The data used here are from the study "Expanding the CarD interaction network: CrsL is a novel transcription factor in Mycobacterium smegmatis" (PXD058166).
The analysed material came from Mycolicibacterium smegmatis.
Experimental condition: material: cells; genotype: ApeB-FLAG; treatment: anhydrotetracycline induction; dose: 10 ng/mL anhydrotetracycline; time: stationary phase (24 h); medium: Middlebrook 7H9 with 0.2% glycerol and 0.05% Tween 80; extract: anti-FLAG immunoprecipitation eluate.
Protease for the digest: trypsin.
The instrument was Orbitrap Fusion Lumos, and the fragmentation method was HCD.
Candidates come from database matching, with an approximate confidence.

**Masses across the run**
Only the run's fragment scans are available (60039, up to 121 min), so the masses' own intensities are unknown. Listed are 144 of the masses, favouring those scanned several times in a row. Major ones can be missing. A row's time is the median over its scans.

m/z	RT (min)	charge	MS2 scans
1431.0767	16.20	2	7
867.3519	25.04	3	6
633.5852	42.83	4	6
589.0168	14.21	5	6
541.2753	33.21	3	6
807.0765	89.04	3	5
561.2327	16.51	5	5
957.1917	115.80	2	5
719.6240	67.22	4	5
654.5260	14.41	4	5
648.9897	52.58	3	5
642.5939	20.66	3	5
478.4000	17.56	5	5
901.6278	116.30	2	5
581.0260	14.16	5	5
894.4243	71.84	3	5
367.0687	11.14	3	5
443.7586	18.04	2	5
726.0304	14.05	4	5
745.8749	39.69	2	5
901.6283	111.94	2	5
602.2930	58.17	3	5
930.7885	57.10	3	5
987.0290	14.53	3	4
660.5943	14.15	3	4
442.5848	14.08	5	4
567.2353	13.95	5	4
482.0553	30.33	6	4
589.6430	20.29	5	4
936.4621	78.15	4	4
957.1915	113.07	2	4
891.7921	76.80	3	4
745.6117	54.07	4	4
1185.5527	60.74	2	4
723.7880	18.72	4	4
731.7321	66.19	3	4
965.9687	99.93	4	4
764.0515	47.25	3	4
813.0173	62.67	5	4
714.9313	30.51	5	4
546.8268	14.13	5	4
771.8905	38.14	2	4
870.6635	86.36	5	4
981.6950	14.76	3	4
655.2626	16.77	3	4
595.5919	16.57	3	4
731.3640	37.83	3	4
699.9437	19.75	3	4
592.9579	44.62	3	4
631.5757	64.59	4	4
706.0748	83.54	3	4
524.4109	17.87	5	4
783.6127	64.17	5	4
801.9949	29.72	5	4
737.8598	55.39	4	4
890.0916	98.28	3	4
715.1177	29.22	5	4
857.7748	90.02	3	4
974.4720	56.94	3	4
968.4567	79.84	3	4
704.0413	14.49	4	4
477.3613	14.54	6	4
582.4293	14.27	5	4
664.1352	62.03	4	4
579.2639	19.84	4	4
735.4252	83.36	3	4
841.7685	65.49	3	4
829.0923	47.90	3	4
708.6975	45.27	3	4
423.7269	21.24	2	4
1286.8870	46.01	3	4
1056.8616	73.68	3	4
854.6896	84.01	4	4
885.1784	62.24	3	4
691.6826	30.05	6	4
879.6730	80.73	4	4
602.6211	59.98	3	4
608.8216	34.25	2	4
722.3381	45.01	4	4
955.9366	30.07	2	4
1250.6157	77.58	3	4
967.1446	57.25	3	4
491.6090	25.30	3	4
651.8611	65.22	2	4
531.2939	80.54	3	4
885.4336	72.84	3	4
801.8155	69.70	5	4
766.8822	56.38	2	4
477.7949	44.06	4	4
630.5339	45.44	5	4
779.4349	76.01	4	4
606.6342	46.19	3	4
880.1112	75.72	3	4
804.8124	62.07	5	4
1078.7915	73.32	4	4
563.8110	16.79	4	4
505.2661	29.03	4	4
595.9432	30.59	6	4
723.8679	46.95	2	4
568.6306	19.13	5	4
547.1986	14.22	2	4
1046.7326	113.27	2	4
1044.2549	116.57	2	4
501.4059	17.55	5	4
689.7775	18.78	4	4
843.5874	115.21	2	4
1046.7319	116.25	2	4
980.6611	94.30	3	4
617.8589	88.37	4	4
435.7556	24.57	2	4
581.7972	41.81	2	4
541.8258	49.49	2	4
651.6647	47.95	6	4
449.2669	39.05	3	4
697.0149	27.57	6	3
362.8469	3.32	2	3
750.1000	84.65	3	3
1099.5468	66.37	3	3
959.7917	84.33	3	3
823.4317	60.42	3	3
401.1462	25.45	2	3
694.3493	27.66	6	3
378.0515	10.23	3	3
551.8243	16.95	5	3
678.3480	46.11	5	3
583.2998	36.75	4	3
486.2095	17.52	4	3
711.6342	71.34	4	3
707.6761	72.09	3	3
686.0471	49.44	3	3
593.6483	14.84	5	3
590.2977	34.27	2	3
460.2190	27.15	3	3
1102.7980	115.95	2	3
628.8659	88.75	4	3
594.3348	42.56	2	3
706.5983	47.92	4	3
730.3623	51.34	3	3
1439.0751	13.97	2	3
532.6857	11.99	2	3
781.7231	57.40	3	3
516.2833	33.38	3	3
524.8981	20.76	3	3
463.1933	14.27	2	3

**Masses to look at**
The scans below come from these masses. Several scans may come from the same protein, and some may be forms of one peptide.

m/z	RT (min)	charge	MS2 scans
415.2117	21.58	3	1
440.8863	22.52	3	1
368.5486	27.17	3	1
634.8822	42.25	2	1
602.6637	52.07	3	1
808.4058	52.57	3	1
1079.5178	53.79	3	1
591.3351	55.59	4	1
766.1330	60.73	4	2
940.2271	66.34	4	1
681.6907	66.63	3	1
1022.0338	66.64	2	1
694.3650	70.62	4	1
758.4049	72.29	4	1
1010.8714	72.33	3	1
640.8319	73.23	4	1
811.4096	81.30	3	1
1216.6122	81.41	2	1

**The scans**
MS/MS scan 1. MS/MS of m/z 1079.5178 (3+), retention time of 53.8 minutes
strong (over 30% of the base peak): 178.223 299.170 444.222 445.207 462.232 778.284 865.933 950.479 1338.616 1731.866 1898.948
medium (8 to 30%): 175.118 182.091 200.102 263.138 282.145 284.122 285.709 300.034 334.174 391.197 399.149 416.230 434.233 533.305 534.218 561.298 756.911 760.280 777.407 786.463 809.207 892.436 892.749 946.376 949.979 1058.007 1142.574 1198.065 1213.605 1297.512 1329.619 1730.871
Peak assignments:
* 175.118 = y1 +R
* 777.407 = y7
* 892.436 = y8 +D
* 1142.574 = y10 +HL
* 1213.605 = y11 +A
* 1730.871 = y16
* 865.933 = y16^2
* 1898.948 = y18 +PA
* 949.979 = y18^2
* 1058.007 = y20^2 +TD
* 1338.616 = y25^2
* 200.102 = b2 +QA
* 299.170 = b3 +V
* 462.232 = b4 +Y
* 561.298 = b5 +V
* 1329.619 = y25-18^2
* 182.091 = b2-18
* 282.145 = b3-17
* 444.222 = b4-18
* 445.207 = b4-17
* 533.305 = a5
* 263.138 = int. VY
* 284.122 = int. PAD
* 334.174 = int. AVY
* 399.149 = int. PADD
* 1731.866 = y16 13C
Peptide matches:
1. QAVYVPADDYTDPAPATTFAHLDATTELSR - 90%
Source protein: ATP synthase subunit beta (atpD, A0R200)

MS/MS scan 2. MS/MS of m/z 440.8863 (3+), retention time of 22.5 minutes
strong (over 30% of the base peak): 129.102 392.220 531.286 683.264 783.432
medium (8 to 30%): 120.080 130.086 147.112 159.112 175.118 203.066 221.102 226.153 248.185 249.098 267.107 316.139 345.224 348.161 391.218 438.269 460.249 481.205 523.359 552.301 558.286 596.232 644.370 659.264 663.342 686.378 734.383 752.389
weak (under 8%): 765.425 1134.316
Peak assignments:
* 175.118 = y1 +R
* 345.224 = y3 +AV
* 460.249 = y4 +D
* 531.286 = y5 +A
* 644.370 = y6 +L
* 391.218 = y7^2 +H
* 267.107 = b2 +EH
* 249.098 = b2-18
* 659.264 = b5-18
Peptide matches:
1. EHWSHLADAVR - 99%
Source protein: Hydroxyneurosporene-O-methyltransferase (MSMEI_0360, I7G1N9)

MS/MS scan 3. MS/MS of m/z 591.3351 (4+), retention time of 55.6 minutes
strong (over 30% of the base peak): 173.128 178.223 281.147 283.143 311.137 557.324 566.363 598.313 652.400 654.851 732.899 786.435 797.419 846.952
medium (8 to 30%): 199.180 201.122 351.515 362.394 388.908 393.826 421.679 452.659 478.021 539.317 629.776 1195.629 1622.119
Peak assignments:
* 598.313 = y10^2
* 654.851 = y11^2 +I
* 732.899 = y13^2 +GV
* 797.419 = y14^2 +E
* 846.952 = y15^2 +V
* 557.324 = b6
* 539.317 = b6-18
* 652.400 = b7-18
Peptide matches:
1. TGATLLLVEGVIPDHDRAFPLK - 90%
Source protein: Hydroxyneurosporene-O-methyltransferase (MSMEI_0360, I7G1N9)

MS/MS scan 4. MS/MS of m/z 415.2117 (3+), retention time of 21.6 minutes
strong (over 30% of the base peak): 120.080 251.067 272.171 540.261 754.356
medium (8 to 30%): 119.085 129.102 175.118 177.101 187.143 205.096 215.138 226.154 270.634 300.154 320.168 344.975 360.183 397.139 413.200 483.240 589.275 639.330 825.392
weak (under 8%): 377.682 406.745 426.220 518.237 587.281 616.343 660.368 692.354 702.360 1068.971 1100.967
Peak assignments:
* 175.118 = y1 +R
* 426.220 = y4 +GHG
* 483.240 = y5 +G
* 540.261 = y6 +G
* 270.634 = y6^2
* 639.330 = y7 +V
* 320.168 = y7^2
* 754.356 = y8 +D
* 377.682 = y8^2
* 825.392 = y9 +A
* 413.200 = y9^2
* 205.096 = b2 +FG
* 587.281 = b6-18
* 177.101 = a2
* 187.143 = int. TI-28
* 215.138 = int. TI
* 300.154 = int. IAD
* 120.080 = imm F
Peptide matches:
1. FGTIADVGGGHGR - 99%
Source protein: Hydroxyneurosporene-O-methyltransferase (MSMEI_0360, I7G1N9)

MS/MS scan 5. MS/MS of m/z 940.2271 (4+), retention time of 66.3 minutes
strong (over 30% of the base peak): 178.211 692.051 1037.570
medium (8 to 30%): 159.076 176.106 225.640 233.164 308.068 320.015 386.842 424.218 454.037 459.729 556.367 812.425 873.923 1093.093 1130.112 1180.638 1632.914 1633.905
Peak assignments:
* 1632.914 = y14
* 1037.570 = y19^2
* 692.051 = y19^3
* 1130.112 = y21^2 +GQ
* 1180.638 = y22^2 +T
* 1093.093 = y20-17^2
* 233.164 = a2
* 159.076 = int. TG
* 1633.905 = y14 13C
Peptide matches:
1. FLSQNMMAAEQFTGQPGSTVPLKETIEAFDKLTK - 60%
Source protein: ATP synthase subunit beta (atpD, A0R200), if the peptide is right

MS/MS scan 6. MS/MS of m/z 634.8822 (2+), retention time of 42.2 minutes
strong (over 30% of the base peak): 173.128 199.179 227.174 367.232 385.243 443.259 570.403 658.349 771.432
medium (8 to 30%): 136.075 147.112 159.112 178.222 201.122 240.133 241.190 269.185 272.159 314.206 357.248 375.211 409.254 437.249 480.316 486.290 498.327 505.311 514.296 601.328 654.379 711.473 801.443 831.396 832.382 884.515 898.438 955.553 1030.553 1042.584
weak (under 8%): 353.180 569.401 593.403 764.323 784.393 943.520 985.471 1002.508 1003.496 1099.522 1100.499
Peak assignments:
* 147.112 = y1 +K
* 443.259 = y4 +PQA
* 514.296 = y5 +A
* 601.328 = y6 +S
* 658.349 = y7 +G
* 771.432 = y8 +L
* 884.515 = y9 +I
* 955.553 = y10 +A
* 1042.584 = y11 +S
* 227.174 = b2 +LL
* 314.206 = b3 +S
* 385.243 = b4 +A
* 498.327 = b5 +I
* 201.122 = y2-17
* 367.232 = b4-18
* 480.316 = b5-18
* 593.403 = b6-18
* 199.179 = a2
* 357.248 = a4
* 272.159 = int. LSA
Peptide matches:
1. LLSAILGSAPQAK - 99%
Source protein: Hydroxyneurosporene-O-methyltransferase (MSMEI_0360, I7G1N9)

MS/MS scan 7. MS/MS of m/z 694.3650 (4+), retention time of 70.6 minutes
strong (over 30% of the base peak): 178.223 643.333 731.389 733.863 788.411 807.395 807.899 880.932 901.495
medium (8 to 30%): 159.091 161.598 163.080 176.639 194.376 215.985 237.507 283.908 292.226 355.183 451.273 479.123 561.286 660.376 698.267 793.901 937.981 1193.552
Peak assignments:
* 561.286 = y5
* 731.389 = y7 +GL
* 788.411 = y8 +G
* 901.495 = y9 +I
* 733.863 = b13^2
* 807.395 = b14^2 +F
* 880.932 = b15^2 +F
* 807.899 = b14^2 13C
Peptide matches:
1. LTKGEFDHLPEQAFFLIGGLDDLAK - 90%
Source protein: ATP synthase subunit beta (atpD, A0R200)

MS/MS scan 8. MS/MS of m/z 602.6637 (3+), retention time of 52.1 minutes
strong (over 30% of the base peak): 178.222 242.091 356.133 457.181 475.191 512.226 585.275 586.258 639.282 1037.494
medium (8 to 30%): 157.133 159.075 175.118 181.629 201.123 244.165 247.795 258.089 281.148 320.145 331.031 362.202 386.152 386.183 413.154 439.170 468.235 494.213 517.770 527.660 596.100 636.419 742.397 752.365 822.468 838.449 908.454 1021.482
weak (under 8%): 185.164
Peak assignments:
* 175.118 = y1 +R
* 639.282 = y5
* 320.145 = y5^2
* 752.365 = y6 +I
* 908.454 = y8 +GV
* 1037.494 = y9 +E
* 159.075 = b2 +TG
Peptide matches:
1. TGATLLLVEGVIPDHDR - 90%
Source protein: Hydroxyneurosporene-O-methyltransferase (MSMEI_0360, I7G1N9)

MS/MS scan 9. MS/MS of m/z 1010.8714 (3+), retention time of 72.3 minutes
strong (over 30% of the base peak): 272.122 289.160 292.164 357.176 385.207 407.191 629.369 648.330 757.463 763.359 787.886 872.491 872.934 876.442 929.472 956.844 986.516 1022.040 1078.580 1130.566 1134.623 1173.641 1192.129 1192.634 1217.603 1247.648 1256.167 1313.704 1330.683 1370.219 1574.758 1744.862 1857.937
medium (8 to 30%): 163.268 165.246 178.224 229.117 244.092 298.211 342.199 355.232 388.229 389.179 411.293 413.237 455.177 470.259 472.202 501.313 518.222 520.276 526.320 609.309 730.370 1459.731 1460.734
Peak assignments:
* 289.160 = y2 +NR
* 388.229 = y3 +V
* 501.313 = y4 +L
* 629.369 = y5 +Q
* 757.463 = y6 +K
* 872.491 = y7 +D
* 1130.566 = y9 +EE
* 1217.603 = y10 +S
* 609.309 = y10^2
* 1330.683 = y11 +L
* 1459.731 = y12 +E
* 730.370 = y12^2
* 1574.758 = y13 +D
* 787.886 = y13^2
* 1744.862 = y15 +GI
* 872.934 = y15^2
* 1857.937 = y16 +L
* 929.472 = y16^2
* 1134.623 = y20^2
* 1192.129 = y21^2 +D
* 1256.167 = y22^2 +Q
* 1370.219 = y24^2 +DL
* 292.164 = b2 +YK
* 407.191 = b3 +D
* 520.276 = b4 +L
* 648.330 = b5 +Q
* 763.359 = b6 +D
* 876.442 = b7 +I
* 1173.641 = b10 +IAI
* 1247.648 = y22-17^2
* 389.179 = b3-18
* 229.117 = int. DL
* 244.092 = int. QD
* 298.211 = int. IIA
* 342.199 = int. DII
* 355.232 = int. AILG
* 357.176 = int. DLQ
* 411.293 = int. IIAI
* 413.237 = int. DIIA
* 470.259 = int. LQDI
* 472.202 = int. DLQD
* 1192.634 = y21^2 13C
* 1460.734 = y12 13C
Peptide matches:
1. YKDLQDIIAILGIDELSEEDKQLVNR - 99%
Source protein: ATP synthase subunit beta (atpD, A0R200)

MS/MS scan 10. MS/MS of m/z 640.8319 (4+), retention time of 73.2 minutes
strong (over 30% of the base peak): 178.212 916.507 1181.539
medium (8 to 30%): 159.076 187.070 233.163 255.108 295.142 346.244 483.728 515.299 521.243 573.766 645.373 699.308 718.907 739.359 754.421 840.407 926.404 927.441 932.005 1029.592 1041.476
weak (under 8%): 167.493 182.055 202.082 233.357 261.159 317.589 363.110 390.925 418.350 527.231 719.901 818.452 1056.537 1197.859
Peak assignments:
* 346.244 = y3 +AKK
* 916.507 = y9
* 1029.592 = y10 +I
* 515.299 = y10^2
* 645.373 = y12^2 +FL
* 718.907 = y13^2 +F
* 754.421 = y14^2 +A
* 818.452 = y15^2 +Q
* 187.070 = b2 +GE
* 699.308 = b6
* 527.231 = b9^2 +PEQ
* 159.076 = a2
Peptide matches:
1. GEFDHLPEQAFFLIGGLDDLAKK - 90%
Source protein: ATP synthase subunit beta (atpD, A0R200)

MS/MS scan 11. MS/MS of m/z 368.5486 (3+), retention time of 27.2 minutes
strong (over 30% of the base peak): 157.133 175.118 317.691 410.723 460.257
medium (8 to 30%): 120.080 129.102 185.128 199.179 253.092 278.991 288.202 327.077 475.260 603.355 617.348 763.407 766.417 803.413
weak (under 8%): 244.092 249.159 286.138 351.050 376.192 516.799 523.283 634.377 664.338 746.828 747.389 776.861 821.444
Peak assignments:
* 175.118 = y1 +R
* 634.377 = y5
* 317.691 = y5^2
* 410.723 = y7^2 +GE
* 460.257 = y8^2 +V
* 516.799 = y9^2 +L
* 185.128 = b2 +AL
* 617.348 = y5-17
* 803.413 = y7-17
* 157.133 = a2
* 244.092 = int. GEG
* 286.138 = int. VGE
* 120.080 = imm F
Peptide matches:
1. ALVGEGVFRR - 99%
Source protein: Hydroxyneurosporene-O-methyltransferase (MSMEI_0360, I7G1N9)
Likely interfering peptide: LLIYKVSNR, charge 3, m/z 369.23; its peaks: y3 376.192, y4 475.260, y5 603.355, y6 766.417

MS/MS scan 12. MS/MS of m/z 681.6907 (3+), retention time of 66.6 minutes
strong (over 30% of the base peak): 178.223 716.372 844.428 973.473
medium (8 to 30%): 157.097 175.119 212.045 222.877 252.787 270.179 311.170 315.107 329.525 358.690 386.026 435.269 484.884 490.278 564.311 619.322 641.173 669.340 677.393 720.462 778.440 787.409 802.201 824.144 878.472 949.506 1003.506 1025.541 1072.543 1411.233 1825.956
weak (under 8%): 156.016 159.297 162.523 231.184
Peak assignments:
* 175.119 = y1 +R
* 490.278 = y4 +MLA
* 619.322 = y5 +E
* 716.372 = y6 +P
* 358.690 = y6^2
* 787.409 = y7 +A
* 844.428 = y8 +G
* 973.473 = y9 +E
* 1072.543 = y10 +V
* 157.097 = b2 +GV
* 270.179 = b3 +L
* 311.170 = int. PNV
Peptide matches:
1. GVLYDLPNVVEGAPEMLAR - 99%
Source protein: Hydroxyneurosporene-O-methyltransferase (MSMEI_0360, I7G1N9)
Likely interfering peptide: SGLVAHLEAFAGNTIEFIR, charge 3, m/z 682.36; its peaks: y3 435.269, y4 564.311, y5 677.393, y6 778.440, b9 878.472, y8 949.506, b10 1025.541

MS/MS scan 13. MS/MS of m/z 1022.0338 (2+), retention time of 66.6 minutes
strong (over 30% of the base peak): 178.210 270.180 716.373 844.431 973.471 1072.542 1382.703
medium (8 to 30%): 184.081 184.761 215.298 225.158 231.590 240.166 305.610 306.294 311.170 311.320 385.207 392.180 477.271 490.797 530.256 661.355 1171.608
The same neutral mass as scan 12, at another charge and at about the same time. Recurring here: scan 12's b3, y6, y8, y9 and y10.
Peak assignments:
* 716.373 = y6
* 844.431 = y8 +GA
* 973.471 = y9 +E
* 1072.542 = y10 +V
* 1171.608 = y11 +V
* 1382.703 = y13 +PN
* 270.180 = b3 +GVL
* 661.355 = b6 +YDL
* 530.256 = b5-18
* 311.170 = int. PNV
* 385.207 = int. VVEG
* 392.180 = int. LYD
Peptide matches:
1. GVLYDLPNVVEGAPEMLAR - 90%
Source protein: Hydroxyneurosporene-O-methyltransferase (MSMEI_0360, I7G1N9)

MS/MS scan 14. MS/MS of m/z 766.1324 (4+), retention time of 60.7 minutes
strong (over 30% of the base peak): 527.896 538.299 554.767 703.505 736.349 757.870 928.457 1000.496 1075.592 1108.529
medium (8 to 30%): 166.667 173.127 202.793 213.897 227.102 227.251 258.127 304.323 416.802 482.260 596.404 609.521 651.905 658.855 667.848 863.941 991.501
Peak assignments:
* 1108.529 = y10
* 554.767 = y10^2
* 1075.592 = b10
* 538.299 = b10^2
* 658.855 = b13^2 +PGS
Peptide matches:
1. HGVADRVQVIPGSFFDEVPDGADLYVMK - 60%
Source protein: Hydroxyneurosporene-O-methyltransferase (MSMEI_0360, I7G1N9), if the peptide is right

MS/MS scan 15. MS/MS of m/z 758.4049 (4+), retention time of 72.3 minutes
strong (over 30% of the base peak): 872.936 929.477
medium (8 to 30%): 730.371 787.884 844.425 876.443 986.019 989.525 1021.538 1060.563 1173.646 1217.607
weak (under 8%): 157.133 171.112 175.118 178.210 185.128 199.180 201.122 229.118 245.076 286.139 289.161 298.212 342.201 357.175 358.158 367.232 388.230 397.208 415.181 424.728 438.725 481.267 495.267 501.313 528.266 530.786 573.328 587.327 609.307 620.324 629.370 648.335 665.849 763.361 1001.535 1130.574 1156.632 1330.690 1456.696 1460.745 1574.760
The same neutral mass as scan 9, in a different charge state and at about the same time. Recurring here: scan 9's y10, y10^2, y11, y12^2, y13, y13^2, y15^2 and y16^2.
Peak assignments:
* 175.118 = y1 +R
* 289.161 = y2 +N
* 388.230 = y3 +V
* 501.313 = y4 +L
* 629.370 = y5 +Q
* 1001.535 = y8 +EDK
* 1130.574 = y9 +E
* 1217.607 = y10 +S
* 609.307 = y10^2
* 1330.690 = y11 +L
* 665.849 = y11^2
* 730.371 = y12^2 +E
* 1574.760 = y13 +D
* 787.884 = y13^2
* 844.425 = y14^2 +I
* 872.936 = y15^2 +G
* 929.477 = y16^2 +L
* 986.019 = y17^2 +I
* 1021.538 = y18^2 +A
* 648.335 = b5
* 763.361 = b6 +D
* 876.443 = b7 +I
* 438.725 = b7^2
* 989.525 = b8 +I
* 495.267 = b8^2
* 1060.563 = b9 +A
* 530.786 = b9^2
* 1173.646 = b10 +I
* 587.327 = b10^2
* 157.133 = int. IA-28
* 171.112 = int. LG
* 185.128 = int. IA
* 201.122 = int. LS
* 229.118 = int. DL
* 245.076 = int. DE
* 286.139 = int. GID
* 298.212 = int. IIA
* 342.201 = int. DII
* 357.175 = int. DLQ
* 358.158 = int. IDE
* 415.181 = int. GIDE
Peptide matches:
1. YKDLQDIIAILGIDELSEEDKQLVNR - 99%
Source protein: ATP synthase subunit beta (atpD, A0R200)

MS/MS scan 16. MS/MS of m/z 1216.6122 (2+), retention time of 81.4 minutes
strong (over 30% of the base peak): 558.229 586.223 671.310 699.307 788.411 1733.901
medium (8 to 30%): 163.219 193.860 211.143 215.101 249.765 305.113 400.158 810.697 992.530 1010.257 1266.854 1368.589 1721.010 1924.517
Peak assignments:
* 788.411 = y8
* 1733.901 = y16
* 992.530 = y18^2 +HL
* 586.223 = b5
* 699.307 = b6 +L
* 558.229 = a5
* 671.310 = a6
* 211.143 = int. LP
* 400.158 = int. FDH
Peptide matches:
1. GEFDHLPEQAFFLIGGLDDLAK - 60%
Source protein: ATP synthase subunit beta (atpD, A0R200), if the peptide is right

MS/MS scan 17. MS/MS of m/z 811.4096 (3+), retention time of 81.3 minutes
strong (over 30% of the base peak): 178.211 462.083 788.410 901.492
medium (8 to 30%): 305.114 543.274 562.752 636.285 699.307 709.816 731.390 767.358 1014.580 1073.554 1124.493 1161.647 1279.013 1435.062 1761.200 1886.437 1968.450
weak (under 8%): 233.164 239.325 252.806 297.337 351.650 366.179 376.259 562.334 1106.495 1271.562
Compared with scan 10, the neutral mass is about 128.09 Da lighter. Shared peaks include that scan's b6. Moved by the same mass: scan 10's y9 to 788.410 (y8 here), y10 to 901.492 (y9 here).
Peak assignments:
* 731.390 = y7
* 788.410 = y8 +G
* 901.492 = y9 +I
* 1014.580 = y10 +L
* 1161.647 = y11 +F
* 699.307 = b6
* 1124.493 = b10
* 562.752 = b10^2
* 1271.562 = b11 +F
* 636.285 = b11^2
* 709.816 = b12^2 +F
* 543.274 = y5-18
* 366.179 = int. AFF
Peptide matches:
1. GEFDHLPEQAFFLIGGLDDLAK - 90%
Source protein: ATP synthase subunit beta (atpD, A0R200)

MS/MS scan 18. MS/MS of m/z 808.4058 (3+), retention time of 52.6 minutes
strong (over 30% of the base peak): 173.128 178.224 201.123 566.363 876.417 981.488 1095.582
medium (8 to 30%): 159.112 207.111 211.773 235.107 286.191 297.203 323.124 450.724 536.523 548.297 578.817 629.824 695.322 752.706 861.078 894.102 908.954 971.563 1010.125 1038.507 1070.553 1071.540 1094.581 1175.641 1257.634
Peak assignments:
* 695.322 = y7
* 876.417 = y17^2
* 981.488 = y19^2 +PL
* 1038.507 = y20^2 +N
* 235.107 = b2 +YA
* 201.123 = y2-17
* 207.111 = a2
Peptide matches:
1. YALNPLGDTLRTDAQVSMAGMAK - 60%
Source protein: Hydroxyneurosporene-O-methyltransferase (MSMEI_0360, I7G1N9), if the peptide is right

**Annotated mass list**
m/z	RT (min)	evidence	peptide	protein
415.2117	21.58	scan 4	FGTIADVGGGHGR	Hydroxyneurosporene-O-methyltransferase (I7G1N9)
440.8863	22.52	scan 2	EHWSHLADAVR	Hydroxyneurosporene-O-methyltransferase (I7G1N9)
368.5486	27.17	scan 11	ALVGEGVFRR	Hydroxyneurosporene-O-methyltransferase (I7G1N9)
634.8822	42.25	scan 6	LLSAILGSAPQAK	Hydroxyneurosporene-O-methyltransferase (I7G1N9)
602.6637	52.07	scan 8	TGATLLLVEGVIPDHDR	Hydroxyneurosporene-O-methyltransferase (I7G1N9)
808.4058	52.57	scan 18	YALNPLGDTLRTDAQVSMAGMAK (uncertain)	Hydroxyneurosporene-O-methyltransferase (I7G1N9), if the peptide is right
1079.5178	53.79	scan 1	QAVYVPADDYTDPAPATTFAHLDATTELSR	atpD
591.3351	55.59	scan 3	TGATLLLVEGVIPDHDRAFPLK	Hydroxyneurosporene-O-methyltransferase (I7G1N9)
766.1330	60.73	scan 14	HGVADRVQVIPGSFFDEVPDGADLYVMK (uncertain)	Hydroxyneurosporene-O-methyltransferase (I7G1N9), if the peptide is right
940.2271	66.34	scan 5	FLSQNMMAAEQFTGQPGSTVPLKETIEAFDKLTK (uncertain)	atpD, if the peptide is right
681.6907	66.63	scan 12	GVLYDLPNVVEGAPEMLAR	Hydroxyneurosporene-O-methyltransferase (I7G1N9)
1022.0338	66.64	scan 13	GVLYDLPNVVEGAPEMLAR	Hydroxyneurosporene-O-methyltransferase (I7G1N9)
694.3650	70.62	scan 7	LTKGEFDHLPEQAFFLIGGLDDLAK	atpD
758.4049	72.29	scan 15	YKDLQDIIAILGIDELSEEDKQLVNR	atpD
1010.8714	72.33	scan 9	YKDLQDIIAILGIDELSEEDKQLVNR	atpD
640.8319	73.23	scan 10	GEFDHLPEQAFFLIGGLDDLAKK	atpD
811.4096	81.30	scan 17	GEFDHLPEQAFFLIGGLDDLAK	atpD
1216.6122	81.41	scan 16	GEFDHLPEQAFFLIGGLDDLAK (uncertain)	atpD, if the peptide is right

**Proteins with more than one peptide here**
- Scans 1, 7, 9, 10, 15 and 17: 5 peptides of ATP synthase subunit beta (atpD, A0R200). These scans cover residues 306-335, 379-404 and 442-467 of its 475 residues. Scans 5 and 16 may belong here too.
- Scans 2, 3, 4, 6, 8, 11, 12 and 13: 7 peptides of Hydroxyneurosporene-O-methyltransferase (MSMEI_0360, I7G1N9). These scans cover residues 88-97, 134-144, 196-240 and 292-313 of its 362 residues. Scans 14 and 18 may belong here too.